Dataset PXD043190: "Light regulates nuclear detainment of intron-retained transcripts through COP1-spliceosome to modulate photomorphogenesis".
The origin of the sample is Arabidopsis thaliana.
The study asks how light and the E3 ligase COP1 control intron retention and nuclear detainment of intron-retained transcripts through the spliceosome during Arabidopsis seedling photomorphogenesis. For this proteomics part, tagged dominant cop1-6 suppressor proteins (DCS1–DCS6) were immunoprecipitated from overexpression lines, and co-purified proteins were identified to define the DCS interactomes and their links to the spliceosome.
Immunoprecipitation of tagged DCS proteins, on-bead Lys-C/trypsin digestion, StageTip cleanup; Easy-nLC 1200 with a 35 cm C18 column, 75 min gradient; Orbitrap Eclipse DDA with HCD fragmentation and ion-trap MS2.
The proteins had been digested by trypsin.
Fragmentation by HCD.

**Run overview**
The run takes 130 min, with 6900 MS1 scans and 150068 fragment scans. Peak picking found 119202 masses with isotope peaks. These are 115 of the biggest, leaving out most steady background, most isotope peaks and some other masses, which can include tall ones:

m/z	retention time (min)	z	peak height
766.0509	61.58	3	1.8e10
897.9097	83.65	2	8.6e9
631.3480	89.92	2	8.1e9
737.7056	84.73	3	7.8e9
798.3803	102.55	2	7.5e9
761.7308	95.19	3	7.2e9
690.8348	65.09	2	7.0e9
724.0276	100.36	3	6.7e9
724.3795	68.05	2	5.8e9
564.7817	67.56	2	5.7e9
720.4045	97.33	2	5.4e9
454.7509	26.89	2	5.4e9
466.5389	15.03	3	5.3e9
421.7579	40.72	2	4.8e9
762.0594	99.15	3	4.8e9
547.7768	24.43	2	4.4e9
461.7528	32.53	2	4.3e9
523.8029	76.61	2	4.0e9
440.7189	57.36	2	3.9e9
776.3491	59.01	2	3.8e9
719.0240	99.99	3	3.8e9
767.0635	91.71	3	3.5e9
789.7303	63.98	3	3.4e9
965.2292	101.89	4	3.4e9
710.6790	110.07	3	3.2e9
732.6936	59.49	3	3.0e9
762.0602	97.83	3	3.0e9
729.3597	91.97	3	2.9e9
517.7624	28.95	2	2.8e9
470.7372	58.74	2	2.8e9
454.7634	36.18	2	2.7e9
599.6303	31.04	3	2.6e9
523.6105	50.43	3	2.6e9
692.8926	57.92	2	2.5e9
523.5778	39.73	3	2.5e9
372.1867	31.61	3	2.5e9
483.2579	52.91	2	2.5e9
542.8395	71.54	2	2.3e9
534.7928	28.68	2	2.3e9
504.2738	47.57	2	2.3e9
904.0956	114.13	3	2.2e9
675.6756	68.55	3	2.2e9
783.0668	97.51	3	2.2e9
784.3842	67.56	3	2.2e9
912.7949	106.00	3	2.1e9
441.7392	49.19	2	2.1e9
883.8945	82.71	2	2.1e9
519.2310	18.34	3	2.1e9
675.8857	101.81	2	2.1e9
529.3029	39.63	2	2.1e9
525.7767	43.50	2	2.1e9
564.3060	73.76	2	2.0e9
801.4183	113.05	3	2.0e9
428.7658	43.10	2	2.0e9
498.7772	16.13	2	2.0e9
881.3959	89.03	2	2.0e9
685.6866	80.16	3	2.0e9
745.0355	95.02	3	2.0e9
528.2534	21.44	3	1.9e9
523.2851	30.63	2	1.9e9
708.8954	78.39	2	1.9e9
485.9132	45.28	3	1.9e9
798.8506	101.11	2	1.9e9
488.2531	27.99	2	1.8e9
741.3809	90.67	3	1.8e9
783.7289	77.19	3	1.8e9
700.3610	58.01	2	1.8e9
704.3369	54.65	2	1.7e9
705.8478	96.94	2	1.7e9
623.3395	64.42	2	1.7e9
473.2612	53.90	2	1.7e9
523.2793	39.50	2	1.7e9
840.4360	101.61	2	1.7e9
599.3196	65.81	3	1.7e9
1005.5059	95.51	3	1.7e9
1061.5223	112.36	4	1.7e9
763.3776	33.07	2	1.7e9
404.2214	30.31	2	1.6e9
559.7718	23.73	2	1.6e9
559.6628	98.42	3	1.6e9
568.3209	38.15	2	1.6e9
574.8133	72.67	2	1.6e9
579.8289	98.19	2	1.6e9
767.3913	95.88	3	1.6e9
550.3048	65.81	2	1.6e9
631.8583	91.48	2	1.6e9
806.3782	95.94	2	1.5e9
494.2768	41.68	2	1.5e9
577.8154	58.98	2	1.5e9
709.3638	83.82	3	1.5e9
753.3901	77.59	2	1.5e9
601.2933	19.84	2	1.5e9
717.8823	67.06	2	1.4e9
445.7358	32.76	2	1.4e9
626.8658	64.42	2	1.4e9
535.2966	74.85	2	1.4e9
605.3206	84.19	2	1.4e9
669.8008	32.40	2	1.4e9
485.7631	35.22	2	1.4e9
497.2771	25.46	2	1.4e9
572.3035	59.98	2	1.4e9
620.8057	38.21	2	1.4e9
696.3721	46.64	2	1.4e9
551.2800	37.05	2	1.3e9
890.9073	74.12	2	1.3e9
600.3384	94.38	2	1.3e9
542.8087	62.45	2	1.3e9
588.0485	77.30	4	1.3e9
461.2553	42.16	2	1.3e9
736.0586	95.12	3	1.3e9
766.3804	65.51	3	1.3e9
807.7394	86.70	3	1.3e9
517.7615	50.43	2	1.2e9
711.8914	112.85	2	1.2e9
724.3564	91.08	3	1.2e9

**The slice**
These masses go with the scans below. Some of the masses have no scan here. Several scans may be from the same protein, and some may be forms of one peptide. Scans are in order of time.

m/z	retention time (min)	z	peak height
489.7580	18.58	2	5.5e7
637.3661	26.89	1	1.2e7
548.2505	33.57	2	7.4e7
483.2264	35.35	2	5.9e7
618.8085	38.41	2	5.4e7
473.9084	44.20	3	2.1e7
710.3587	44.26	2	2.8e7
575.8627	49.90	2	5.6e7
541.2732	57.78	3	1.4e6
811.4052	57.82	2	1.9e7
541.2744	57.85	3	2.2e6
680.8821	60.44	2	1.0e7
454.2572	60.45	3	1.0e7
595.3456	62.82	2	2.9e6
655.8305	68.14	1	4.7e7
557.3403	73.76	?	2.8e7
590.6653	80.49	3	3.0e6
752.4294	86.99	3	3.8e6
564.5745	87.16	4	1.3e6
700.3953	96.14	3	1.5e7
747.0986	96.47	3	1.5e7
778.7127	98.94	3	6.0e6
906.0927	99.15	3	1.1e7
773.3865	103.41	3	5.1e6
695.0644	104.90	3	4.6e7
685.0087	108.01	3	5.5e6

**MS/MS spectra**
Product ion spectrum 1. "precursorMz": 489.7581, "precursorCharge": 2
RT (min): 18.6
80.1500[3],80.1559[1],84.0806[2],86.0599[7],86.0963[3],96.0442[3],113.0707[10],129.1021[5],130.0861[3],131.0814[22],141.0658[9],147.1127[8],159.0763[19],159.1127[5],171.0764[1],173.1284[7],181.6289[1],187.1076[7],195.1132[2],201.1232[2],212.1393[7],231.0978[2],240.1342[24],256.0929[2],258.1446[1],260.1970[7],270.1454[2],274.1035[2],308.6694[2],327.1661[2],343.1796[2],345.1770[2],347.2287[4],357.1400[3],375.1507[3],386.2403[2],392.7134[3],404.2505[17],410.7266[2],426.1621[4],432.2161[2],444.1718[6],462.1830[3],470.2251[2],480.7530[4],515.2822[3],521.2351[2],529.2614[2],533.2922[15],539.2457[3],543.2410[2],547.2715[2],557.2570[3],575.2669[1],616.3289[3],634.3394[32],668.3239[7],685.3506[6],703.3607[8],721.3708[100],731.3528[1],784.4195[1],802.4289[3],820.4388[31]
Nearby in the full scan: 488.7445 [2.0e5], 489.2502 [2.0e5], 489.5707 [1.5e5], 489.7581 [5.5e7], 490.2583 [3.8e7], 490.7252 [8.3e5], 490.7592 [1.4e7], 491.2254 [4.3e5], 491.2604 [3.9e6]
Leading candidate: GTVSTEGSIK
Confidence in the match: 99%
Source protein: ACT domain-containing protein ACR12 (ACR12, Q9LZ23)
Matched peaks: {"imm K-NH3": 84.0806, "imm L/I": 86.0963, "y1-H2O": 129.1021, "y1-NH3": 130.0861, "a2": 131.0814, "b2-H2O": 141.0658, "y1": 147.1127, "b2": 159.0763, "VS-CO internal": 159.1127, "TV-CO internal": 173.1284, "VS internal": 187.1076, "TV internal": 201.1232, "TE internal": 231.0978, "b3-H2O": 240.1342, "EGS-H2O internal": 256.0929, "b3": 258.1446, "y2": 260.1970, "EGS internal": 274.1035, "y6-H2O^2": 308.6694, "b4-H2O": 327.1661, "b4": 345.1770, "y3": 347.2287, "STEG internal": 375.1507, "y4-H2O": 386.2403, "y4": 404.2505, "y8^2": 410.7266, "parent-H2O^2": 480.7530, "y5-H2O": 515.2822, "y5": 533.2922, "a6": 547.2715, "b6-H2O": 557.2570, "b6": 575.2669, "y6-H2O": 616.3289, "y6": 634.3394, "y7-H2O": 703.3607, "y7": 721.3708, "y8-H2O": 802.4289, "y8": 820.4388}

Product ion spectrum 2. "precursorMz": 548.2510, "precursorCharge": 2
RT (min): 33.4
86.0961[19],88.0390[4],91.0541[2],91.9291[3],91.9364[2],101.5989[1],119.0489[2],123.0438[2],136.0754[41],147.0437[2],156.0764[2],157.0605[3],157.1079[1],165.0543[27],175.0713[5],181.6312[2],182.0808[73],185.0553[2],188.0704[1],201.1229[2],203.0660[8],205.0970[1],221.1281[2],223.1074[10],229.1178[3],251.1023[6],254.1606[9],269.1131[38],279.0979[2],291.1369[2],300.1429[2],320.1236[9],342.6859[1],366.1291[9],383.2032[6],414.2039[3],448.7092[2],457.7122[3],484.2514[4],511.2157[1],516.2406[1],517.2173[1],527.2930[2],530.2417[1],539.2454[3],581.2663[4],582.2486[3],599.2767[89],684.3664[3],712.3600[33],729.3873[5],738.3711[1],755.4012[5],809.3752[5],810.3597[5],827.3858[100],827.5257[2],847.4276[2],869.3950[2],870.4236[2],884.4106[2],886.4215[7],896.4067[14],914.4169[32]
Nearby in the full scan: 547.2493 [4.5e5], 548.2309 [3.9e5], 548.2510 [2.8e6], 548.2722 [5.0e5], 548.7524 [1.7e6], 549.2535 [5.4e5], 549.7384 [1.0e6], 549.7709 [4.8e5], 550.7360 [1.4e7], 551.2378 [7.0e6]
Leading candidate: RPETDIDSY
Confidence in the match: 99%
Source protein: ACT domain-containing protein ACR12 (ACR12, Q9LZ23)
Matched peaks: {"imm L/I": 86.0961, "imm D": 88.0390, "imm Y": 136.0754, "DS-CO internal": 175.0713, "y1": 182.0808, "DS-H2O internal": 185.0553, "DI-CO internal": 201.1229, "DS internal": 203.0660, "DI internal": 229.1178, "y2-H2O": 251.1023, "b2": 254.1606, "y2": 269.1131, "b5-H2O^2": 291.1369, "b5^2": 300.1429, "y3-H2O": 366.1291, "b3": 383.2032, "b8-H2O^2": 448.7092, "b8^2": 457.7122, "b4": 484.2514, "parent-H2O^2": 539.2454, "b5-H2O": 581.2663, "b5-NH3": 582.2486, "b5": 599.2767, "a6": 684.3664, "b6": 712.3600, "b7-H2O": 809.3752, "b7-NH3": 810.3597, "b7": 827.3858, "a8": 886.4215, "b8-H2O": 896.4067, "b8": 914.4169}

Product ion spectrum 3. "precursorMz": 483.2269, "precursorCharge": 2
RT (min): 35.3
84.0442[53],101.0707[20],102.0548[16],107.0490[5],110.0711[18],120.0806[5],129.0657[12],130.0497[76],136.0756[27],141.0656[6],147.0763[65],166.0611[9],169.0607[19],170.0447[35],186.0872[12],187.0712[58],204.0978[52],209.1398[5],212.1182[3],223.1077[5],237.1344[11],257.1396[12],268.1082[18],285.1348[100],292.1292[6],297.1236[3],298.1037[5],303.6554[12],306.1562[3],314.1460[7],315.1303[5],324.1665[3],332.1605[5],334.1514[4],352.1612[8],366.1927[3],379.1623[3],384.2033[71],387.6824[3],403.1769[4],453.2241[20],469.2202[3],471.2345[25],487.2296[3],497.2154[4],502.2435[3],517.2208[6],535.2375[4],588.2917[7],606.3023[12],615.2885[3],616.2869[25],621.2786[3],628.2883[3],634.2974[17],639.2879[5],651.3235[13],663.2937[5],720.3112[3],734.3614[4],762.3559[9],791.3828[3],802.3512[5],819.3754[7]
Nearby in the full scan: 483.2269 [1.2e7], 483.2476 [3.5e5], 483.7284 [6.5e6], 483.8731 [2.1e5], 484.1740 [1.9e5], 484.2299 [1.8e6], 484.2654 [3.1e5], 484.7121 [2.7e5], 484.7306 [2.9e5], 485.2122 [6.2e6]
Leading candidate: FHVSYQGQ
Confidence in the match: 99%
Source protein: ACT domain-containing protein ACR12 (ACR12, Q9LZ23)
Matched peaks: {"imm Q-NH3": 84.0442, "imm Q": 101.0707, "imm H": 110.0711, "imm F": 120.0806, "y1-H2O": 129.0657, "y1-NH3": 130.0497, "imm Y": 136.0756, "y1": 147.0763, "y2-H2O": 186.0872, "y2-NH3": 187.0712, "y2": 204.0978, "HV-CO internal": 209.1398, "HV internal": 237.1344, "a2": 257.1396, "b2": 285.1348, "YQ internal": 292.1292, "HVS-H2O internal": 306.1562, "y3-H2O": 314.1460, "y3-NH3": 315.1303, "HVS internal": 324.1665, "b3-H2O": 366.1927, "SYQ internal": 379.1623, "b3": 384.2033, "b4-H2O": 453.2241, "b4": 471.2345, "HVSY internal": 487.2296, "a5": 606.3023, "b5-H2O": 616.2869, "b5": 634.2974, "a6": 734.3614, "b6": 762.3559, "a7": 791.3828, "b7-NH3": 802.3512, "b7": 819.3754}

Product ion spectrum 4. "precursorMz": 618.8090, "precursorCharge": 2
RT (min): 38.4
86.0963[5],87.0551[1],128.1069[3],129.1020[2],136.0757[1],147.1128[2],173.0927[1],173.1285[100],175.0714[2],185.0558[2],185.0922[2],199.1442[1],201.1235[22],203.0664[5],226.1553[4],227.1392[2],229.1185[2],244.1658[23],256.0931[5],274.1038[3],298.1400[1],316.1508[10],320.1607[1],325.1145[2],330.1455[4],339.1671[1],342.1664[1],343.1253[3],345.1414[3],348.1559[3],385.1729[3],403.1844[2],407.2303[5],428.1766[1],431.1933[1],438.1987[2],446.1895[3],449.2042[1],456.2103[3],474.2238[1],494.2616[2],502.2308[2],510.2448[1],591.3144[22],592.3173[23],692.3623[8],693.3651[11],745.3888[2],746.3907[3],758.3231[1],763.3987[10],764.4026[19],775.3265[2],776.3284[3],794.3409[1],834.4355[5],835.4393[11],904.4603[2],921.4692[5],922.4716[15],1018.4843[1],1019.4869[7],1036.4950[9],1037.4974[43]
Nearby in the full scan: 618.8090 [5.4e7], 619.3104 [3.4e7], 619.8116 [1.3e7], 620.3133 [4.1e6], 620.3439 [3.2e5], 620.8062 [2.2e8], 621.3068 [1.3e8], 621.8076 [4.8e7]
Leading candidate: SIDSAATPSYPK
Confidence in the match: 99%
Source protein: ACT domain-containing protein ACR12 (ACR12, Q9LZ23)
Matched peaks: {"imm L/I": 86.0963, "y1-H2O": 129.1020, "imm Y": 136.0757, "y1": 147.1128, "AT internal": 173.0927, "a2": 173.1285, "DS-CO internal": 175.0714, "DS-H2O internal": 185.0558, "PS internal": 185.0922, "b2": 201.1235, "DS internal": 203.0664, "y2-H2O": 226.1553, "y2-NH3": 227.1392, "ID internal": 229.1185, "y2": 244.1658, "DSA-H2O internal": 256.0931, "DSA internal": 274.1038, "b3-H2O": 298.1400, "b3": 316.1508, "PSY-H2O internal": 330.1455, "DSAA internal": 345.1414, "PSY internal": 348.1559, "b4-H2O": 385.1729, "b4": 403.1844, "y3": 407.2303, "TPSY internal": 449.2042, "b5-H2O": 456.2103, "b5": 474.2238, "y4": 494.2616, "y5": 591.3144, "y6": 692.3623, "y7-H2O": 745.3888, "y7": 763.3987, "y8": 834.4355, "y9": 921.4692, "y10-H2O": 1018.4843, "y10": 1036.4950}

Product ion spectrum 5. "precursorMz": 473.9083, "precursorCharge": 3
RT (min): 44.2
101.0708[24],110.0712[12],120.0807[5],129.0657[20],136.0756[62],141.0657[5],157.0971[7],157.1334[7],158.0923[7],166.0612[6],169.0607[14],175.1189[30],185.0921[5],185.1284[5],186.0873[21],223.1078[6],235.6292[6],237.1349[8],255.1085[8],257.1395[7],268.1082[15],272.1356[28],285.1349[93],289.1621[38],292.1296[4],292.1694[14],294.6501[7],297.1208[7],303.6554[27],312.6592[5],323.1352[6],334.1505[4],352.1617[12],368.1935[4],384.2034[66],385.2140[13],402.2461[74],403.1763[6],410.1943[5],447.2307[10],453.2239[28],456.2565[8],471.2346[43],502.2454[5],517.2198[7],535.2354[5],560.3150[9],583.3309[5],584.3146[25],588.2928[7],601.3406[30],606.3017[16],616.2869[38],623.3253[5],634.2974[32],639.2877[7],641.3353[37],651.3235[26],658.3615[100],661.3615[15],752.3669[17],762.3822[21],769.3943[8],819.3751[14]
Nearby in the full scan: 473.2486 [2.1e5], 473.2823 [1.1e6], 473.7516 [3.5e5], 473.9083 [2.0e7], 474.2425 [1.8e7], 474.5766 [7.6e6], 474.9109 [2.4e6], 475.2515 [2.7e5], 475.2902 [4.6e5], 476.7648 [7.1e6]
Against scan 3, this peptide measures about 454.26 Da heavier. The peaks in common include that scan's b2, b3, b4, b5 and b7. Shifted by that mass: that scan's y1 to 601.3406 (y5 here), y2 to 658.3615 (y6 here).
Leading candidate: FHVSYQGQALNR
Confidence in the match: 99%
Source protein: ACT domain-containing protein ACR12 (ACR12, Q9LZ23)
Matched peaks: {"imm Q": 101.0708, "imm H": 110.0712, "imm F": 120.0807, "imm Y": 136.0756, "AL-CO internal": 157.1334, "y1-NH3": 158.0923, "y1": 175.1189, "AL internal": 185.1284, "QG internal": 186.0873, "HV internal": 237.1349, "a2": 257.1395, "y2-NH3": 272.1356, "b2": 285.1349, "y2": 289.1621, "YQ internal": 292.1296, "b3": 384.2034, "y3": 402.2461, "b7^2": 410.1943, "b4-H2O": 453.2239, "y4-NH3": 456.2565, "b4": 471.2346, "y5-NH3": 584.3146, "y5": 601.3406, "a5": 606.3017, "b5-H2O": 616.2869, "b5": 634.2974, "y6-NH3": 641.3353, "y6": 658.3615, "y7-NH3": 769.3943, "b7": 819.3751}

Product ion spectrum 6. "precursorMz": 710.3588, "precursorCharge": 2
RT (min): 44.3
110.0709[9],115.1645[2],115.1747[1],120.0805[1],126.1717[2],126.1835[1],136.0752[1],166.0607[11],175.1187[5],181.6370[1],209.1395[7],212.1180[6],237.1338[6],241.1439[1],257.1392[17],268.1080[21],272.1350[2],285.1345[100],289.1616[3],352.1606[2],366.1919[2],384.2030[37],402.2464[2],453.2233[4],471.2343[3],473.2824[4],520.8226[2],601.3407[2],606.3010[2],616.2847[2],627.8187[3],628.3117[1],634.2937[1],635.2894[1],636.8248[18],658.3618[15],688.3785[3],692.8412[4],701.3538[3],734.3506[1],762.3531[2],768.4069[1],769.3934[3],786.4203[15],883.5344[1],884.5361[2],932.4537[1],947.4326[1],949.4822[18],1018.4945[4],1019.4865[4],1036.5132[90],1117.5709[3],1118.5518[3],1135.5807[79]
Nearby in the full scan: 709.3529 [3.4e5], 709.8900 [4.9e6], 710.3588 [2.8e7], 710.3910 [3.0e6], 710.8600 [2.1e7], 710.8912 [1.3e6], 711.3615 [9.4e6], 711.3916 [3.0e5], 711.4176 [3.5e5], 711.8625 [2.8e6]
The same neutral mass as scan 5, at another charge and at about the same time. The peaks in common include scan 5's b3, b4, b5, y1, y2, y3, y5 and y6.
Leading candidate: FHVSYQGQALNR
Confidence in the match: 99%
Source protein: ACT domain-containing protein ACR12 (ACR12, Q9LZ23)
Matched peaks: {"imm H": 110.0709, "imm F": 120.0805, "imm Y": 136.0752, "y1": 175.1187, "HV-CO internal": 209.1395, "HV internal": 237.1338, "a2": 257.1392, "y2-NH3": 272.1350, "b2": 285.1345, "y2": 289.1616, "b3-H2O": 366.1919, "b3": 384.2030, "y3": 402.2464, "b4-H2O": 453.2233, "b4": 471.2343, "y4": 473.2824, "y5": 601.3407, "a5": 606.3010, "b5-H2O": 616.2847, "y11-H2O^2": 627.8187, "y11-NH3^2": 628.3117, "b5": 634.2937, "y11^2": 636.8248, "y6": 658.3618, "parent-H2O^2": 701.3538, "b6": 762.3531, "y7-NH3": 769.3934, "y7": 786.4203, "y8-NH3": 932.4537, "b8": 947.4326, "y8": 949.4822, "y9-NH3": 1019.4865, "y9": 1036.5132, "y10-H2O": 1117.5709, "y10-NH3": 1118.5518, "y10": 1135.5807}

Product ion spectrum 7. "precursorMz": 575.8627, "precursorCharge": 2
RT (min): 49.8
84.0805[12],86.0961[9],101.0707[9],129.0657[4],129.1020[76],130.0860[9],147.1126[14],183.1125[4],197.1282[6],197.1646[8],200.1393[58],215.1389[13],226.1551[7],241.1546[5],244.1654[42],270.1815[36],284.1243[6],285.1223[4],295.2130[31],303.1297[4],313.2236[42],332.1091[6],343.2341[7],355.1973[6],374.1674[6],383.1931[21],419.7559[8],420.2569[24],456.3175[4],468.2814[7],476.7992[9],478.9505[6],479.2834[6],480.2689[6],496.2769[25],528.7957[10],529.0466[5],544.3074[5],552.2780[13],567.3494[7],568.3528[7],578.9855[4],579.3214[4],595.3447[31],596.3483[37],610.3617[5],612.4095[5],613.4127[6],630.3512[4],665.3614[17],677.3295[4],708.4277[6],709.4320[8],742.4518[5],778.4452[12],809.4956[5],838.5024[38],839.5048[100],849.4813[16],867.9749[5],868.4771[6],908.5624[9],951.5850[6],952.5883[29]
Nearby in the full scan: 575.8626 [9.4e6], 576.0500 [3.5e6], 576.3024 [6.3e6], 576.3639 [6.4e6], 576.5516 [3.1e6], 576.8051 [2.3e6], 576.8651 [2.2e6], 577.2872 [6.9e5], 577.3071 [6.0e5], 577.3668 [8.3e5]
Leading candidate: AKLPEGVIVPK
Confidence in the match: 99%
Source protein: Light-harvesting complex-like protein OHP1, chloroplastic (OHP1, O81208)
Matched peaks: {"imm K-NH3": 84.0805, "imm L/I": 86.0961, "y1-H2O": 129.1020, "y1-NH3": 130.0860, "y1": 147.1126, "b2-NH3": 183.1125, "b2": 200.1393, "y2-H2O": 226.1551, "y2": 244.1654, "GVI internal": 270.1815, "PEG internal": 284.1243, "b3-H2O": 295.2130, "b3": 313.2236, "y3": 343.2341, "PEGV internal": 383.1931, "y8^2": 419.7559, "y4": 456.3175, "KLPE internal": 468.2814, "PEGVI internal": 496.2769, "parent-NH3^2": 567.3494, "PEGVIV internal": 595.3447, "y6": 612.4095, "y8": 838.5024, "y9": 951.5850}

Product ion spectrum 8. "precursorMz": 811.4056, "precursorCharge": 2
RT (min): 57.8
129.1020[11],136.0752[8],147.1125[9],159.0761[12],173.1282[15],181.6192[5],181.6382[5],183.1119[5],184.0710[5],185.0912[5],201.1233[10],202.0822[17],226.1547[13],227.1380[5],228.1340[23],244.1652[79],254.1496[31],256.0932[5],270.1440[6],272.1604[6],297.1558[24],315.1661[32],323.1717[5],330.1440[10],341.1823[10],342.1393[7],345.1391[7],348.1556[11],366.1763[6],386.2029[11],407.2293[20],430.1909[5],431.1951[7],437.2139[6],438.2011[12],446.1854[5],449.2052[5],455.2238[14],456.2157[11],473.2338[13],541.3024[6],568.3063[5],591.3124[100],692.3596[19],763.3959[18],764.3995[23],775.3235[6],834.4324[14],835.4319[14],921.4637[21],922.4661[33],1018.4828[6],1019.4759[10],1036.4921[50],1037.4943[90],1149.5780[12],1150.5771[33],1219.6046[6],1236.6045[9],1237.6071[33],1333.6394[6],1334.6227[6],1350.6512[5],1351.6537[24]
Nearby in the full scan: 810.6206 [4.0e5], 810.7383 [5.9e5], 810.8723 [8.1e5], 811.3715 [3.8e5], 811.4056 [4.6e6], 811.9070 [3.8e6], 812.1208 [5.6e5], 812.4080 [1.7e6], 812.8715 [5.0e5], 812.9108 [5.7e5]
Against scan 4, this peptide measures about 385.19 Da heavier. Shared peaks include scan 4's y2, y3, y5, y6, y7, y8, y9 and y10.
Leading candidate: ASINSIDSAATPSYPK
Confidence in the match: 99%
Source protein: ACT domain-containing protein ACR12 (ACR12, Q9LZ23)
Matched peaks: {"y1-H2O": 129.1020, "imm Y": 136.0752, "y1": 147.1125, "b2": 159.0761, "SI-CO internal": 173.1282, "SI-H2O internal": 183.1119, "NS-H2O internal": 184.0710, "PS internal": 185.0912, "SI internal": 201.1233, "NS internal": 202.0822, "y2-H2O": 226.1547, "y2-NH3": 227.1380, "IN internal": 228.1340, "y2": 244.1652, "b3-H2O": 254.1496, "ATP internal": 270.1440, "b3": 272.1604, "SIN-H2O internal": 297.1558, "SIN internal": 315.1661, "PSY-H2O internal": 330.1440, "AATP internal": 341.1823, "DSAA internal": 345.1391, "PSY internal": 348.1556, "b4": 386.2029, "y3": 407.2293, "NSID internal": 430.1909, "TPSY internal": 449.2052, "b5-H2O": 455.2238, "b5": 473.2338, "b6-H2O": 568.3063, "y5": 591.3124, "y6": 692.3596, "y7": 763.3959, "y8": 834.4324, "y8 M+1": 835.4319, "y9": 921.4637, "y10-H2O": 1018.4828, "y10": 1036.4921, "y11": 1149.5780, "y12": 1236.6045, "y13": 1350.6512}

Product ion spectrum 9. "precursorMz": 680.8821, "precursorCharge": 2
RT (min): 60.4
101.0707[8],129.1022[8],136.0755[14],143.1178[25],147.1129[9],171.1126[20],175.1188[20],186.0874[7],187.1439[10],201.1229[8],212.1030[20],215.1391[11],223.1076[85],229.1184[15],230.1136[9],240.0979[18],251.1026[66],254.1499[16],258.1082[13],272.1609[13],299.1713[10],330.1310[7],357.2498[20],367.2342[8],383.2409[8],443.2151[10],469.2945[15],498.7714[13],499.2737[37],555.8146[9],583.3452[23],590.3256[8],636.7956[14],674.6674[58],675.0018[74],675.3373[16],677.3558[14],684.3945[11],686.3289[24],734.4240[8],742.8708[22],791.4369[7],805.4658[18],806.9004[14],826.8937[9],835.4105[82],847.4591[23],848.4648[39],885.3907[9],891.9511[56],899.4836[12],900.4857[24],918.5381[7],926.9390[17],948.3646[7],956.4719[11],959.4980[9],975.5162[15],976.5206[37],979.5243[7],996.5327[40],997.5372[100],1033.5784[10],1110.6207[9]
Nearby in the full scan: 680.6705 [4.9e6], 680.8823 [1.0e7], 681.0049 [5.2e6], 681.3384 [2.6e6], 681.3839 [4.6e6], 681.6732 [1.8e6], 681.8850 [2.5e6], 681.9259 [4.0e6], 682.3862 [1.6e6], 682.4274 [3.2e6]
Leading candidate: IDVDIATHIHVK
Confidence in the match: 90%
Source protein: ACT domain-containing protein ACR12 (ACR12, Q9LZ23)
Matched peaks: {"y1-H2O": 129.1022, "y1": 147.1129, "a2": 201.1229, "b2": 229.1184, "y3": 383.2409, "b4": 443.2151, "y6": 734.4240, "y7": 805.4658, "y8": 918.5381, "y9": 1033.5784}
Apparently also in the isolation window: VATIQGLSGTGSLR, charge 2, m/z 680.38; its peaks: b2 171.1126, y1 175.1188, b3 272.1609, y6 590.3256, y7 677.3558, y9 847.4591, y10 975.5162

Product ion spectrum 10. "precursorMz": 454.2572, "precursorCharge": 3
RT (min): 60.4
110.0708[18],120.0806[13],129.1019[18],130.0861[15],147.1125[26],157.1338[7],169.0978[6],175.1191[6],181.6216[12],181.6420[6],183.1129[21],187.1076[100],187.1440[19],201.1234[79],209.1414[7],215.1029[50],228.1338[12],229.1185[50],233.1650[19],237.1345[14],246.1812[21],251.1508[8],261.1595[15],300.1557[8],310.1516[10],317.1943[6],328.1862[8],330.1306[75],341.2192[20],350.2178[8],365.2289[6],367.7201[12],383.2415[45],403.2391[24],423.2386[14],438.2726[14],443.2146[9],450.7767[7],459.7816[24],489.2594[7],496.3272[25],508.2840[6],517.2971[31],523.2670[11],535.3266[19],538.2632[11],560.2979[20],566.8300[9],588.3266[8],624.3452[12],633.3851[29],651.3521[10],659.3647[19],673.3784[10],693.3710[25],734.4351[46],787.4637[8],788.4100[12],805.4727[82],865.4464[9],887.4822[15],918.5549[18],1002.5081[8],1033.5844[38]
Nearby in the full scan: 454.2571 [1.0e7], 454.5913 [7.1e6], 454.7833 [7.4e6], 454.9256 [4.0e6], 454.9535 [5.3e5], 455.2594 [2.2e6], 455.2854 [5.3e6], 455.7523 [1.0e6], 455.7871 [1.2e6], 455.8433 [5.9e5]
The same neutral mass as scan 9, in a different charge state and at about the same time. The peaks in common include scan 9's b2, b4, y1, y3, y6, y7, y8 and y9.
Leading candidate: IDVDIATHIHVK
Confidence in the match: 99%
Source protein: ACT domain-containing protein ACR12 (ACR12, Q9LZ23)
Matched peaks: {"imm H": 110.0708, "y1-H2O": 129.1019, "y1-NH3": 130.0861, "y1": 147.1125, "DV-CO internal": 187.1076, "a2": 201.1234, "HV-CO internal": 209.1414, "DV internal": 215.1029, "b2": 229.1185, "HV internal": 237.1345, "y2": 246.1812, "HI internal": 251.1508, "DIA internal": 300.1557, "ATH internal": 310.1516, "y5^2": 317.1943, "b3": 328.1862, "DVD internal": 330.1306, "IHV internal": 350.2178, "y3-H2O": 365.2289, "y6^2": 367.7201, "y3": 383.2415, "y7^2": 403.2391, "IATH internal": 423.2386, "b4": 443.2146, "y8-H2O^2": 450.7767, "y8^2": 459.7816, "THIH internal": 489.2594, "y4": 496.3272, "y9-H2O^2": 508.2840, "y9^2": 517.2971, "y10^2": 566.8300, "y11^2": 624.3452, "y5": 633.3851, "y6": 734.4351, "y7-H2O": 787.4637, "y7": 805.4727, "b8": 865.4464, "y8": 918.5549, "y9": 1033.5844}

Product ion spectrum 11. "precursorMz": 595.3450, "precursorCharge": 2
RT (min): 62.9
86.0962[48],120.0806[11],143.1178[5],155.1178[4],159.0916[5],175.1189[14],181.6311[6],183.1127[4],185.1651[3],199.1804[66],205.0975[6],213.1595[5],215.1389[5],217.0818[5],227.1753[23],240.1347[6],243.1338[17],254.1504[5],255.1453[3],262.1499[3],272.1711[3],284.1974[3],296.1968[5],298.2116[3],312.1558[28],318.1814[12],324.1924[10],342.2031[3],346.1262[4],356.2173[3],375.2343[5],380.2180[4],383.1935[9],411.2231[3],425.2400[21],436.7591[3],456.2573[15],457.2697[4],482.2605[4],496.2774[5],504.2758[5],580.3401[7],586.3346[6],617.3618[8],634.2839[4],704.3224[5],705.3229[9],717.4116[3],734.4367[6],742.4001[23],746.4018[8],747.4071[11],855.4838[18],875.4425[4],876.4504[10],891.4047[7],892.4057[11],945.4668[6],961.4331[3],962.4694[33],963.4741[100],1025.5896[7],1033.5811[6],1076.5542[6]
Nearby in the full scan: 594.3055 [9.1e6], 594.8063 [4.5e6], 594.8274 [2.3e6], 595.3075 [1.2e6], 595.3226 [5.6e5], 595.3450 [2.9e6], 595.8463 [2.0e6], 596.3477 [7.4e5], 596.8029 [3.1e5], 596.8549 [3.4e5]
Leading candidate: FGIIFRPSPR
Confidence in the match: 99%
Source protein: NADH dehydrogenase [ubiquinone] iron-sulfur protein 7, mitochondrial (At5g11770, Q42577)
Matched peaks: {"imm L/I": 86.0962, "imm F": 120.0806, "y1": 175.1189, "b2": 205.0975, "y2-NH3": 255.1453, "y2": 272.1711, "GII internal": 284.1974, "b3": 318.1814, "y6^2": 380.2180, "y7^2": 436.7591, "y4": 456.2573, "b6-NH3": 717.4116, "b6": 734.4367, "y6-NH3": 742.4001, "y7-NH3": 855.4838, "y9-NH3": 1025.5896}

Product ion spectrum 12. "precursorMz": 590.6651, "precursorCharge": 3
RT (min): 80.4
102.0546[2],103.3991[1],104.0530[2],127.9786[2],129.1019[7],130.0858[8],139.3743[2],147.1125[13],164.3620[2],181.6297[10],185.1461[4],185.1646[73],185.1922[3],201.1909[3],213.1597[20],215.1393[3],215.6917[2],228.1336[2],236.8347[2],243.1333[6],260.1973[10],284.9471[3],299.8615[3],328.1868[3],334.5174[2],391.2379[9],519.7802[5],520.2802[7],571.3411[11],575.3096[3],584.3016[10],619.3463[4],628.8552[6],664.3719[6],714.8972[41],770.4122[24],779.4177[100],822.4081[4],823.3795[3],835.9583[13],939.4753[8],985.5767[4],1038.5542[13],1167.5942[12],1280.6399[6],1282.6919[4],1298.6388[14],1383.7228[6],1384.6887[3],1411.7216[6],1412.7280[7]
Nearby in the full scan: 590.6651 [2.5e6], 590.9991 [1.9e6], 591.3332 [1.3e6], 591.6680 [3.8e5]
Leading candidate: VIETADRPGLVVEMIK
Confidence in the match: 95%
Source protein: ACT domain-containing protein ACR12 (ACR12, Q9LZ23)
Matched peaks: {"imm E": 102.0546, "imm M": 104.0530, "y1-H2O": 129.1019, "y1-NH3": 130.0858, "y1": 147.1125, "a2": 185.1646, "b2": 213.1597, "IE-CO internal": 215.1393, "IE internal": 243.1333, "y2": 260.1973, "VVE internal": 328.1868, "y3": 391.2379, "y4": 520.2802, "y10^2": 571.3411, "y5": 619.3463, "y11^2": 628.8552, "y12^2": 664.3719, "y13^2": 714.8972, "y14-H2O^2": 770.4122, "y14^2": 779.4177, "y15^2": 835.9583, "y9": 985.5767}

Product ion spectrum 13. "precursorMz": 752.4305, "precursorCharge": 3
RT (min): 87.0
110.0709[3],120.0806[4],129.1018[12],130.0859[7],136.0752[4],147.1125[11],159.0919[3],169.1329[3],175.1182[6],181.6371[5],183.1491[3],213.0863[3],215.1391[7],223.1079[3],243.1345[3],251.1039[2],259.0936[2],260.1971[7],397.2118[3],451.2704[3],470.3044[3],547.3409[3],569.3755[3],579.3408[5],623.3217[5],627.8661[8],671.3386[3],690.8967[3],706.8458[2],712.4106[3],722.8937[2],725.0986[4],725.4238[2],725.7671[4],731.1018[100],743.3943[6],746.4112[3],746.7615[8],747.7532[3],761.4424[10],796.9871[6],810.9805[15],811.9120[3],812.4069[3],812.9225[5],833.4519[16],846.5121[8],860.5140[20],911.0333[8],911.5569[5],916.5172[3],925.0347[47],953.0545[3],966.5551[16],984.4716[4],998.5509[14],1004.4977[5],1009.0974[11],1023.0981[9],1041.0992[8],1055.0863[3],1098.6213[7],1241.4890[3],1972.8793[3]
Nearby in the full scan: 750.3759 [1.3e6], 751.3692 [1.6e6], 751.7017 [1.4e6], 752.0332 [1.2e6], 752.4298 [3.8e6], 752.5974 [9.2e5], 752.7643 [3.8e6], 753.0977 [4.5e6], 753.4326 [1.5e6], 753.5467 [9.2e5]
Leading candidate: RSLLVIETADRPGLVVEM[Oxidation]IK
Confidence in the match: 99%
Source protein: ACT domain-containing protein ACR12 (ACR12, Q9LZ23)
Matched peaks: {"y1-H2O": 129.1018, "y1-NH3": 130.0859, "y1": 147.1125, "y2": 260.1971, "b4": 470.3044, "y10-CH4SO^2": 547.3409, "b5": 569.3755, "y10^2": 579.3408, "b11^2": 627.8661, "y13-CH4SO^2": 690.8967, "y13^2": 722.8937, "parent-CH4SO^3": 731.1018, "parent-NH3^3": 746.7615, "b14^2": 761.4424, "b15^2": 810.9805, "b16^2": 860.5140, "b17-NH3^2": 916.5172, "b17^2": 925.0347, "b9-NH3": 966.5551, "b18^2": 998.5509, "y19-H2O^2": 1041.0992, "b19^2": 1055.0863, "b10": 1098.6213}

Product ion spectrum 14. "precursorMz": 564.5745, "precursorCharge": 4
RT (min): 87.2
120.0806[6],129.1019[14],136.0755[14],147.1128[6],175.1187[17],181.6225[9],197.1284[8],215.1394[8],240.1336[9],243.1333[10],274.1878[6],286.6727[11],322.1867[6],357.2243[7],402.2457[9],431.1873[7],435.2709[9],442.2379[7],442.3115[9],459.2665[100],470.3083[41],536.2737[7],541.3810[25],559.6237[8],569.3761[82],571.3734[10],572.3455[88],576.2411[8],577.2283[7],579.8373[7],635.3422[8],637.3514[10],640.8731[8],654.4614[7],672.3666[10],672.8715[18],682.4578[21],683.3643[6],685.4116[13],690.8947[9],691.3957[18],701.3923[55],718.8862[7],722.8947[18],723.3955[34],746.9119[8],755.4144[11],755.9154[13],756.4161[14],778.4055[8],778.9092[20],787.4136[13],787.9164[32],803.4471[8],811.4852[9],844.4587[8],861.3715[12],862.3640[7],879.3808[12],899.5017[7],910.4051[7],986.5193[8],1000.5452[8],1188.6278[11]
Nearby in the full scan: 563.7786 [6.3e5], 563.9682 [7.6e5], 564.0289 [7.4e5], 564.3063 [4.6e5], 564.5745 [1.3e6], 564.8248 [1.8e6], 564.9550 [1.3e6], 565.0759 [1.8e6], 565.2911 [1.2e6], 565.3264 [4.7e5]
Same neutral mass as scan 13, at another charge and at about the same time. Shared peaks include scan 13's b4, b5, y1 and y13^2.
Leading candidate: RSLLVIETADRPGLVVEM[Oxidation]IK
Confidence in the match: 90%
Source protein: ACT domain-containing protein ACR12 (ACR12, Q9LZ23)
Matched peaks: {"y1-H2O": 129.1019, "y1": 147.1128, "b3": 357.2243, "a4": 442.3115, "b4": 470.3083, "y4": 536.2737, "a5": 541.3810, "b5": 569.3761, "y5": 635.3422, "a6": 654.4614, "y12^2": 672.3666, "b6": 682.4578, "y13-CH4SO^2": 690.8947, "y13^2": 722.8947, "y14-CH4SO^2": 755.4144, "y14-CH4SO^2 M+1": 755.9154, "y14-CH4SO^2 M+2": 756.4161, "y14-H2O^2": 778.4055, "y14-NH3^2": 778.9092, "y14^2": 787.4136}

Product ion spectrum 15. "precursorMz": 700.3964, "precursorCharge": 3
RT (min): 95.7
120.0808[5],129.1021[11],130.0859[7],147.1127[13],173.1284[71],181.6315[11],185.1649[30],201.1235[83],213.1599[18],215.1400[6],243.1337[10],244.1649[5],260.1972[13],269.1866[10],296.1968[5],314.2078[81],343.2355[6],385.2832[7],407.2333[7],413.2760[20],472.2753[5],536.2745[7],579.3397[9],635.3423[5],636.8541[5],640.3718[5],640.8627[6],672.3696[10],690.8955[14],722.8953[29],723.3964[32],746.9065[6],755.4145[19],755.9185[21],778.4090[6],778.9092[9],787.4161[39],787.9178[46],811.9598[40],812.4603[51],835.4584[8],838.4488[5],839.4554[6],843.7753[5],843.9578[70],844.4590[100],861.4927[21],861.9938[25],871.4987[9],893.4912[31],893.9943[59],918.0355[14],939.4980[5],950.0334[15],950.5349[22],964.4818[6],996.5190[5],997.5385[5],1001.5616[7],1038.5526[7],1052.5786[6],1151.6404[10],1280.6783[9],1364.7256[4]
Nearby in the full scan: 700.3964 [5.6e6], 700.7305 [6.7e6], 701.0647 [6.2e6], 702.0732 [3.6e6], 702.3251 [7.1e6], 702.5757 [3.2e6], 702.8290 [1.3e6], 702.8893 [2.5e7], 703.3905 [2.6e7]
Against scan 14, the neutral mass is about 156.10 Da lighter. Shared peaks include scan 14's y1, y4, y5, y12^2, y13^2 and y14^2. Moved by the same mass: scan 14's b3 to 201.1235 (b2 here), b4 to 314.2078 (b3 here), b5 to 413.2760 (b4 here).
Leading candidate: SLLVIETADRPGLVVEM[Oxidation]IK
Confidence in the match: 99%
Source protein: ACT domain-containing protein ACR12 (ACR12, Q9LZ23)
Matched peaks: {"y1-H2O": 129.1021, "y1-NH3": 130.0859, "y1": 147.1127, "a2": 173.1284, "LV-CO internal": 185.1649, "b2": 201.1235, "LV internal": 213.1599, "IE-CO internal": 215.1400, "IE internal": 243.1337, "y2": 260.1972, "b3-H2O": 296.1968, "b3": 314.2078, "y3-CH4SO": 343.2355, "a4": 385.2832, "y3": 407.2333, "b4": 413.2760, "y4-CH4SO": 472.2753, "y4": 536.2745, "y10^2": 579.3397, "y5": 635.3423, "y11^2": 636.8541, "y12-CH4SO^2": 640.3718, "y12^2": 672.3696, "y13-CH4SO^2": 690.8955, "y13^2": 722.8953, "y13^2 M+1": 723.3964, "y14-CH4SO^2": 755.4145, "y14-CH4SO^2 M+1": 755.9185, "y14-H2O^2": 778.4090, "y14-NH3^2": 778.9092, "y14^2": 787.4161, "y14^2 M+1": 787.9178, "y15-CH4SO^2": 811.9598, "y15-CH4SO^2 M+1": 812.4603, "y15^2": 843.9578, "y15^2 M+1": 844.4590, "y16-CH4SO^2": 861.4927, "y16-CH4SO^2 M+1": 861.9938, "y16^2": 893.4912, "y16^2 M+1": 893.9943, "y17-CH4SO^2": 918.0355, "y17^2": 950.0334, "y17^2 M+1": 950.5349, "y9": 1001.5616}

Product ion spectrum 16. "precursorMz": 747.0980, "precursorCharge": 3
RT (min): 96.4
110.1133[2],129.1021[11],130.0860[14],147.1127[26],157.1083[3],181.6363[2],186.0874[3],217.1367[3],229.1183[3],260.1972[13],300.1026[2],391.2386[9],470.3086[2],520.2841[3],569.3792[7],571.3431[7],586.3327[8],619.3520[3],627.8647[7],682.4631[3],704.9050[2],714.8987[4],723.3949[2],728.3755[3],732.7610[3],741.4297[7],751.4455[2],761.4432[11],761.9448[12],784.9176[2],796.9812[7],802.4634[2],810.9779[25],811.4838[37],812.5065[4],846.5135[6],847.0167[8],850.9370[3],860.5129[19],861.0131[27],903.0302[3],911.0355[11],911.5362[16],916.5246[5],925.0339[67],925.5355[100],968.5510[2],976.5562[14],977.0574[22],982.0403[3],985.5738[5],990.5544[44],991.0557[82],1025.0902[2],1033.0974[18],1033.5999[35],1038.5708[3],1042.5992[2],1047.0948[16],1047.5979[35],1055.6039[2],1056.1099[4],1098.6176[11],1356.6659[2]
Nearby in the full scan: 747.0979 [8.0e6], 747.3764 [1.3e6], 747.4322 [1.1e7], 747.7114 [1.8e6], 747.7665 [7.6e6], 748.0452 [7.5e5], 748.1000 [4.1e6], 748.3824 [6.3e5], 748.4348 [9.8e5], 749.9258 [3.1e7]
Against scan 14, the neutral mass is about 16.00 Da lighter. The peaks in common include scan 14's b4, b5, b6 and y1. Shifted by that mass, divided by the ion's charge: scan 14's y4 to 520.2841, y5 to 619.3520, y13^2 to 714.8987.
Leading candidate: RSLLVIETADRPGLVVEMIK
Confidence in the match: 99%
Source protein: ACT domain-containing protein ACR12 (ACR12, Q9LZ23)
Matched peaks: {"y1-H2O": 129.1021, "y1-NH3": 130.0860, "y1": 147.1127, "VE internal": 229.1183, "y2": 260.1972, "y3": 391.2386, "b4": 470.3086, "y4": 520.2841, "b5": 569.3792, "y10^2": 571.3431, "y5": 619.3520, "b11^2": 627.8647, "b6": 682.4631, "b13^2": 704.9050, "y13^2": 714.8987, "parent-NH3^3": 741.4297, "b14^2": 761.4432, "b14^2 M+1": 761.9448, "b15-NH3^2": 802.4634, "b15^2": 810.9779, "b15^2 M+1": 811.4838, "b16^2": 860.5129, "b16^2 M+1": 861.0131, "b17-NH3^2": 916.5246, "b17^2": 925.0339, "b17^2 M+1": 925.5355, "y9-NH3": 968.5510, "b18-NH3^2": 982.0403, "y9": 985.5738, "b18^2": 990.5544, "b18^2 M+1": 991.0557, "y19-H2O^2": 1033.0974, "y19-H2O^2 M+1": 1033.5999, "b19^2": 1047.0948, "b19^2 M+1": 1047.5979, "b10": 1098.6176}

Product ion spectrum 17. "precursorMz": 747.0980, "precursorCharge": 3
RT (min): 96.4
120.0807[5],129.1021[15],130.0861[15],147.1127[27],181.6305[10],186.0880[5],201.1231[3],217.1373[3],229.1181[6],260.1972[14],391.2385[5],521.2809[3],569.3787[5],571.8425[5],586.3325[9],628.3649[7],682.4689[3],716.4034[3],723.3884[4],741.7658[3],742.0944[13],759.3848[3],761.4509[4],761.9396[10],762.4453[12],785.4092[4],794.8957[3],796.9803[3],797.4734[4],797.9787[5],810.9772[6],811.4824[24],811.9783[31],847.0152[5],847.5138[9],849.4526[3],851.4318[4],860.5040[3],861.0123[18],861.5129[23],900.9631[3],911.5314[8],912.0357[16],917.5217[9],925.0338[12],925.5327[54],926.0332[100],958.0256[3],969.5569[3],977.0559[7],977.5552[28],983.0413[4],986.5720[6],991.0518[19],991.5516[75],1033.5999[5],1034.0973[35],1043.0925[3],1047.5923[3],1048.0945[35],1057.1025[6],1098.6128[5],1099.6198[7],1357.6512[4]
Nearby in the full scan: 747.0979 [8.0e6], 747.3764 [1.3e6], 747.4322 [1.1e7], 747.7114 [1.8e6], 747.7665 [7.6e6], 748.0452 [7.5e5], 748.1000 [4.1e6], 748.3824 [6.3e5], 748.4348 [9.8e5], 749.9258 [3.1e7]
The same precursor as scan 16 and at about the same time. Recurring here: that scan's b10, b14^2, b15^2, b16^2, b17^2, y1, y2 and y3.
Leading candidate: RSLLVIETADRPGLVVEMIK
Confidence in the match: 90%
Source protein: ACT domain-containing protein ACR12 (ACR12, Q9LZ23)
Matched peaks: {"y1-H2O": 129.1021, "y1-NH3": 130.0861, "y1": 147.1127, "y2": 260.1972, "y3": 391.2385, "b5": 569.3787, "y17^3": 628.3649, "b6": 682.4689, "b14^2": 761.4509, "b15^2": 810.9772, "b16^2": 860.5040, "b17^2": 925.0338, "y19-NH3^2": 1033.5999, "b10": 1098.6128}

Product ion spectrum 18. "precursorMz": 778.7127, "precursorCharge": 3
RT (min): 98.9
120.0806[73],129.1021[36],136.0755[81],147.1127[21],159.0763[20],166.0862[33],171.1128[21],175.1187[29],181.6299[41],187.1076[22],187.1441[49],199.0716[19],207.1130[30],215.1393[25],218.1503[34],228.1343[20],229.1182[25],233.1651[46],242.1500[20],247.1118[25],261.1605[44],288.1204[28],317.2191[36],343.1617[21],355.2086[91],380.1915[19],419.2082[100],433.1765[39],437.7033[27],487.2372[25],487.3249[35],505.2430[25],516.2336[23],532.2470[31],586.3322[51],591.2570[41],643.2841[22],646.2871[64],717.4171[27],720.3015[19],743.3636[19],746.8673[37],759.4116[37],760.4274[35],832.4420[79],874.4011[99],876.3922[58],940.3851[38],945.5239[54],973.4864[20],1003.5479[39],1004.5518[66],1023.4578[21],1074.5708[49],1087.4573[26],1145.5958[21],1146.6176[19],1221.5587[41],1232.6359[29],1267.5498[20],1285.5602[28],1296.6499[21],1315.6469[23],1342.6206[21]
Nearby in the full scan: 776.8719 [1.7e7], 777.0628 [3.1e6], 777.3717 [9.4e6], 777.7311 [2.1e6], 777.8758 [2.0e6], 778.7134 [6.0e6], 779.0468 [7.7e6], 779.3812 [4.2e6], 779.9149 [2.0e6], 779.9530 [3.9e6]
Leading candidate: VM[Oxidation]ADVNIDVESAEIDTEGLVAK
Confidence in the match: 99%
Source protein: ACT domain-containing protein ACR12 (ACR12, Q9LZ23)
Matched peaks: {"y1-H2O": 129.1021, "y1": 147.1127, "y2": 218.1503, "b2": 247.1118, "ESA internal": 288.1204, "y3": 317.2191, "NID internal": 343.1617, "b4": 433.1765, "y5": 487.3249, "b5": 532.2470, "b6": 646.2871, "y7": 717.4171, "y8": 832.4420, "b8": 874.4011, "y9": 945.5239, "y10": 1074.5708, "y12": 1232.6359}

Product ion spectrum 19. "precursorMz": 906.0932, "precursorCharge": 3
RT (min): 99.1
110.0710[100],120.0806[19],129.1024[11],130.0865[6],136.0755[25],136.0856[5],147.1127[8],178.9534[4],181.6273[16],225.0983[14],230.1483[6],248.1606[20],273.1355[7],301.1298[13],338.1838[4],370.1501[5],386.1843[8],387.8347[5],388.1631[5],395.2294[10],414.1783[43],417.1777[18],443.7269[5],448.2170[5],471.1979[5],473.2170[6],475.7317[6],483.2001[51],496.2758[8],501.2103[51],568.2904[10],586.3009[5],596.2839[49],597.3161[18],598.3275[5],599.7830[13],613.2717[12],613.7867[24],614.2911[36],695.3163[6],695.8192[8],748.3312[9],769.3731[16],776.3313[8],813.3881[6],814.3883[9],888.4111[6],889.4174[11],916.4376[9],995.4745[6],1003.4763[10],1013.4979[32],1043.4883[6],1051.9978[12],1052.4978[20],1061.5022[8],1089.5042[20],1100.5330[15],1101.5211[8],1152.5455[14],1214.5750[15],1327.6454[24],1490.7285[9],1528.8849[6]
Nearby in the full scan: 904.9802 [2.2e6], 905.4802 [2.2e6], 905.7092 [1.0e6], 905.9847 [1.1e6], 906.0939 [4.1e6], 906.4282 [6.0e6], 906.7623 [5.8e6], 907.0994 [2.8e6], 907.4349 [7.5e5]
Leading candidate: [Acetyl]-AYHSIPSSGFHYLNSPFGDTTFTK
Confidence in the match: 99%
Source protein: F9H16.14 protein (F9H16.14, Q9SYP9)
Matched peaks: {"imm H": 110.0710, "imm F": 120.0806, "y1-H2O": 129.1024, "y1-NH3": 130.0865, "imm Y": 136.0755, "y1": 147.1127, "HS internal": 225.0983, "y2-H2O": 230.1483, "y2": 248.1606, "YH-CO internal": 273.1355, "YH internal": 301.1298, "HSI internal": 338.1838, "YHS-H2O internal": 370.1501, "a3": 386.1843, "YHS internal": 388.1631, "y3": 395.2294, "b3": 414.1783, "PFGD internal": 417.1777, "a4": 473.2170, "b4-H2O": 483.2001, "y4": 496.2758, "b4": 501.2103, "a5": 586.3009, "b5-H2O": 596.2839, "y5": 597.3161, "PSSGFH internal": 613.2717, "b11^2": 613.7867, "b5": 614.2911, "b12^2": 695.3163, "b12^2 M+1": 695.8192, "y7": 769.3731, "y14^2": 814.3883, "y8": 916.4376, "y9-H2O": 995.4745, "y18^2": 1003.4763, "y9": 1013.4979, "y19-NH3^2": 1043.4883, "y19^2": 1051.9978, "y19^2 M+1": 1052.4978, "a10": 1061.5022, "b10": 1089.5042, "y10": 1100.5330, "y11": 1214.5750, "y12": 1327.6454, "y13": 1490.7285}

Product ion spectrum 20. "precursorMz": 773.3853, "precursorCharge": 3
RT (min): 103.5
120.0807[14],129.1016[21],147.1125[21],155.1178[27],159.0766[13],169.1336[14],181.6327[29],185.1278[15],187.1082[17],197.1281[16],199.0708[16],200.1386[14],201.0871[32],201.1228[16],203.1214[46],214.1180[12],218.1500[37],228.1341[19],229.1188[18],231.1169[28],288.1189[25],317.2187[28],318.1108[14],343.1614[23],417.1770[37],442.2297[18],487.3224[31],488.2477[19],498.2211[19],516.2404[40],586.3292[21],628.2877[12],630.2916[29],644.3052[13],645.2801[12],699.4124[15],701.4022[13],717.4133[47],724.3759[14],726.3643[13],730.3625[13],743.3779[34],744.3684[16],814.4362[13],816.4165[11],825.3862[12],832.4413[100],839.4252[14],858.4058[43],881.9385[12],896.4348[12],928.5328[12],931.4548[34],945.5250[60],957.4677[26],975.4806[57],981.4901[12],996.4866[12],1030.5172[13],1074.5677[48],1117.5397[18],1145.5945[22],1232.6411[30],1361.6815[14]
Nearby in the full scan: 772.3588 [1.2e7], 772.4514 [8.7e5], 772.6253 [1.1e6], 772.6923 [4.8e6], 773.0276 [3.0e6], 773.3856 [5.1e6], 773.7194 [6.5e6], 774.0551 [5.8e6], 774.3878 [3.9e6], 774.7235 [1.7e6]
Relative to scan 18, the neutral mass is about 15.98 Da lighter. Recurring here: that scan's y2, y3, y5, y7, y8, y9, y10 and y12. Shifted by that mass: scan 18's b6 to 630.2916, b8 to 858.4058.
Leading candidate: VMADVNIDVESAEIDTEGLVAK
Confidence in the match: 99%
Source protein: ACT domain-containing protein ACR12 (ACR12, Q9LZ23)
Matched peaks: {"y1-H2O": 129.1016, "y1": 147.1125, "SA internal": 159.0766, "y2-H2O": 200.1386, "AE internal": 201.0871, "y2-NH3": 201.1228, "a2": 203.1214, "VN internal": 214.1180, "y2": 218.1500, "NI internal": 228.1341, "ID internal": 229.1188, "b2": 231.1169, "ESA internal": 288.1189, "y3": 317.2187, "MAD internal": 318.1108, "NID internal": 343.1614, "b4": 417.1770, "DVNI internal": 442.2297, "y5": 487.3224, "b5": 516.2404, "b6": 630.2916, "y7-H2O": 699.4124, "y7": 717.4133, "b7": 743.3779, "y8-H2O": 814.4362, "y8": 832.4413, "b8": 858.4058, "y9": 945.5250, "b9": 957.4677, "y10": 1074.5677, "y11": 1145.5945, "y12": 1232.6411, "y13": 1361.6815}

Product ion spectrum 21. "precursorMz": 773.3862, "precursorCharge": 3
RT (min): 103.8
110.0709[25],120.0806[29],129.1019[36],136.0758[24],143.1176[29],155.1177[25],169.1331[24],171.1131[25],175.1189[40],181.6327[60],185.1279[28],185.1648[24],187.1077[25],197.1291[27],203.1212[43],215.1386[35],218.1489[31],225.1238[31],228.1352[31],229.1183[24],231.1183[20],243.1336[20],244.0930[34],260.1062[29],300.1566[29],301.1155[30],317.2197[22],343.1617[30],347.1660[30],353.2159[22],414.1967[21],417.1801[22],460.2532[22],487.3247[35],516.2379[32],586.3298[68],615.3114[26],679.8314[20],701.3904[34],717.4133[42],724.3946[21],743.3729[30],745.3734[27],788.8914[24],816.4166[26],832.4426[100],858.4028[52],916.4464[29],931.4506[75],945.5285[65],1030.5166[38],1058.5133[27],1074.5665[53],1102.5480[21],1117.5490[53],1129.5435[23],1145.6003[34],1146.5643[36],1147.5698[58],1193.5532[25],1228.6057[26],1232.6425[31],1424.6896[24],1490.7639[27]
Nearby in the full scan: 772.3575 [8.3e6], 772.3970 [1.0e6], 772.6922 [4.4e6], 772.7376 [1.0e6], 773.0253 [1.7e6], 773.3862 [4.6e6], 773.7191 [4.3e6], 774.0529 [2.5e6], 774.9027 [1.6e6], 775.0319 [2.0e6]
The same precursor as scan 20 and at about the same time. Shared peaks include that scan's y3, y5, y7, y8, y9, y10, y11 and y12.
Leading candidate: VMADVNIDVESAEIDTEGLVAK
Confidence in the match: 99%
Source protein: ACT domain-containing protein ACR12 (ACR12, Q9LZ23)
Matched peaks: {"y1-H2O": 129.1019, "a2": 203.1212, "y2": 218.1489, "b2": 231.1183, "EGL internal": 300.1566, "y3": 317.2197, "NID internal": 343.1617, "b4": 417.1801, "y5": 487.3247, "y7": 717.4133, "b7": 743.3729, "y8": 832.4426, "b8": 858.4028, "y9": 945.5285, "y10": 1074.5665, "y11": 1145.6003, "y12": 1232.6425}

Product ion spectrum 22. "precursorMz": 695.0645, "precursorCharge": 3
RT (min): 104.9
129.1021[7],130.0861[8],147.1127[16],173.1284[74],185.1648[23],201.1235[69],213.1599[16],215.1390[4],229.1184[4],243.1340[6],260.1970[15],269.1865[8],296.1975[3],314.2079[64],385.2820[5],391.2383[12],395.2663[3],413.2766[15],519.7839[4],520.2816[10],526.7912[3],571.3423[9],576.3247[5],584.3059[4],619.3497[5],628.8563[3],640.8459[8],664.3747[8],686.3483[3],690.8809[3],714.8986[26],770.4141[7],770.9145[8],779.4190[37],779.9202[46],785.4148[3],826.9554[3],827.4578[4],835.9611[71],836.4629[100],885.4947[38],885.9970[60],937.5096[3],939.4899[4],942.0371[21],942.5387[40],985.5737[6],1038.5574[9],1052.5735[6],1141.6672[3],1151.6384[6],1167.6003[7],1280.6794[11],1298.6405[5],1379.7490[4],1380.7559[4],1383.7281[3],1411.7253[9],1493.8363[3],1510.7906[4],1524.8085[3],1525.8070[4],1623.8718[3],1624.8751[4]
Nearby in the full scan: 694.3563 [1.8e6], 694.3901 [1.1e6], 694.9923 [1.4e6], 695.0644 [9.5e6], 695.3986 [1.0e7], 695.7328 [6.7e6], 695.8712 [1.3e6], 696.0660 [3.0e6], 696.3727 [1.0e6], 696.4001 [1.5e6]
Relative to scan 15, the neutral mass is about 16.00 Da lighter. Recurring here: that scan's b2, b3, b4, y1 and y2. Moved by the same mass, divided by the ion's charge: that scan's y3 to 391.2383, y4 to 520.2816, y5 to 619.3497, y9 to 985.5737, y10^2 to 571.3423.
Leading candidate: SLLVIETADRPGLVVEMIK
Confidence in the match: 99%
Source protein: ACT domain-containing protein ACR12 (ACR12, Q9LZ23)
Matched peaks: {"y1-H2O": 129.1021, "y1-NH3": 130.0861, "y1": 147.1127, "a2": 173.1284, "LV-CO internal": 185.1648, "b2": 201.1235, "LV internal": 213.1599, "IE-CO internal": 215.1390, "VE internal": 229.1184, "IE internal": 243.1340, "y2": 260.1970, "b3-H2O": 296.1975, "b3": 314.2079, "a4": 385.2820, "y3": 391.2383, "b4-H2O": 395.2663, "b4": 413.2766, "y4": 520.2816, "y10^2": 571.3423, "y5": 619.3497, "y11^2": 628.8563, "y12^2": 664.3747, "y13^2": 714.8986, "y14-H2O^2": 770.4141, "y14-H2O^2 M+1": 770.9145, "y14^2": 779.4190, "y14^2 M+1": 779.9202, "y15-H2O^2": 826.9554, "y15-H2O^2 M+1": 827.4578, "y15^2": 835.9611, "y15^2 M+1": 836.4629, "y16^2": 885.4947, "y16^2 M+1": 885.9970, "y17^2": 942.0371, "y17^2 M+1": 942.5387, "y9": 985.5737, "y10": 1141.6672}

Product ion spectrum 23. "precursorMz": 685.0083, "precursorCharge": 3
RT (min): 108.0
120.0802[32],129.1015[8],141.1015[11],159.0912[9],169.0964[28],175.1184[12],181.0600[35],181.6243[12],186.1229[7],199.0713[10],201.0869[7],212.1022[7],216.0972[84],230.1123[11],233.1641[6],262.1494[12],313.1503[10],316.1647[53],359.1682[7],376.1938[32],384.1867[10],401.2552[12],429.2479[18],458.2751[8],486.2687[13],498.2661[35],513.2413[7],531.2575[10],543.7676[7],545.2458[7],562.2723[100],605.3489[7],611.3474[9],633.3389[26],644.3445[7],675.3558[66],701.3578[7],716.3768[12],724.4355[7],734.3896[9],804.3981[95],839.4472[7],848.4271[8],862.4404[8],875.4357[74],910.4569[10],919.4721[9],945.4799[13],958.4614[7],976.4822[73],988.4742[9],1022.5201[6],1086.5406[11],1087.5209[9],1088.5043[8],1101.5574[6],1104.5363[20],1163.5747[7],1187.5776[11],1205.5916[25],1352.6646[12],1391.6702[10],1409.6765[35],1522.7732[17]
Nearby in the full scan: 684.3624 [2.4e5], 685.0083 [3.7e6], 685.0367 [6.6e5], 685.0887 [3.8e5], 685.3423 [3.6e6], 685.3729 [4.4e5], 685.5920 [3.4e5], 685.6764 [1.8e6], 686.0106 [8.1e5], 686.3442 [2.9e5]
Leading candidate: SQPAFLGFTQTAEIWNSR
Confidence in the match: 99%
Source protein: Light-harvesting complex-like protein OHP1, chloroplastic (OHP1, O81208)
Matched peaks: {"imm F": 120.0802, "PA-CO internal": 141.1015, "imm W": 159.0912, "PA internal": 169.0964, "y1": 175.1184, "b2-NH3": 199.0713, "AE internal": 201.0869, "TQ-H2O internal": 212.1022, "b2": 216.0972, "TQ internal": 230.1123, "y2": 262.1494, "b3": 313.1503, "PAF internal": 316.1647, "y3-NH3": 359.1682, "y3": 376.1938, "b4": 384.1867, "PAFL internal": 429.2479, "PAFLG internal": 486.2687, "b5-H2O": 513.2413, "b5": 531.2575, "y9-H2O^2": 543.7676, "y4-NH3": 545.2458, "y4": 562.2723, "PAFLGF internal": 633.3389, "b6": 644.3445, "y5": 675.3558, "b7": 701.3578, "y6": 804.3981, "b8": 848.4271, "y7": 875.4357, "y16-H2O^2": 910.4569, "y8": 976.4822, "y9-NH3": 1087.5209, "y9": 1104.5363, "y10-H2O": 1187.5776, "y10": 1205.5916, "y11": 1352.6646, "y12-H2O": 1391.6702, "y12": 1409.6765, "y13": 1522.7732}

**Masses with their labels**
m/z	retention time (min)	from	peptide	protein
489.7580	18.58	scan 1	GTVSTEGSIK	ACR12
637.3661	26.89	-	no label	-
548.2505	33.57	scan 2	RPETDIDSY	ACR12
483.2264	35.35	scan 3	FHVSYQGQ	ACR12
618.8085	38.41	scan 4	SIDSAATPSYPK	ACR12
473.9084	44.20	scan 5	FHVSYQGQALNR	ACR12
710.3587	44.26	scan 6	FHVSYQGQALNR	ACR12
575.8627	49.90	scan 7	AKLPEGVIVPK	OHP1
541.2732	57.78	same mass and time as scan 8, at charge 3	ASINSIDSAATPSYPK	ACR12
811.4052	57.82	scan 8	ASINSIDSAATPSYPK	ACR12
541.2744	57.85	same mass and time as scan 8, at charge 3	ASINSIDSAATPSYPK	ACR12
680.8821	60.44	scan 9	IDVDIATHIHVK	ACR12
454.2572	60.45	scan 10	IDVDIATHIHVK	ACR12
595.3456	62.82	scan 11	FGIIFRPSPR	At5g11770
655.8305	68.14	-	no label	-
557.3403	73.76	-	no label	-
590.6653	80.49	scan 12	VIETADRPGLVVEMIK	ACR12
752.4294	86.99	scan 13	RSLLVIETADRPGLVVEM[Oxidation]IK	ACR12
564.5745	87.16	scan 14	RSLLVIETADRPGLVVEM[Oxidation]IK	ACR12
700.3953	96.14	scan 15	SLLVIETADRPGLVVEM[Oxidation]IK	ACR12
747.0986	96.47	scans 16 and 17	RSLLVIETADRPGLVVEMIK	ACR12
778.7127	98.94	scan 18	VM[Oxidation]ADVNIDVESAEIDTEGLVAK	ACR12
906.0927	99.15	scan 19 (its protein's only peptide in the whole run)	[Acetyl]-AYHSIPSSGFHYLNSPFGDTTFTK	F9H16.14 (rests on one peptide)
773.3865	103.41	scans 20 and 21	VMADVNIDVESAEIDTEGLVAK	ACR12
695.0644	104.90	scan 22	SLLVIETADRPGLVVEMIK	ACR12
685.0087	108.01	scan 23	SQPAFLGFTQTAEIWNSR	OHP1

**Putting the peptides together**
- Scans 1, 2, 3, 4, 5, 6, 8, 9, 10, 12, 13, 14, 15, 16, 17, 18, 20, 21 and 22: 11 peptides of ACT domain-containing protein ACR12 (ACR12, Q9LZ23). These scans cover residues 69-84, 138-147, 205-216, 222-263, 266-277 and 293-301 of its 301 residues.
- Scans 7 and 23: 2 peptides of Light-harvesting complex-like protein OHP1, chloroplastic (OHP1, O81208). These scans cover residues 42-52 and 57-74 of its 110 residues.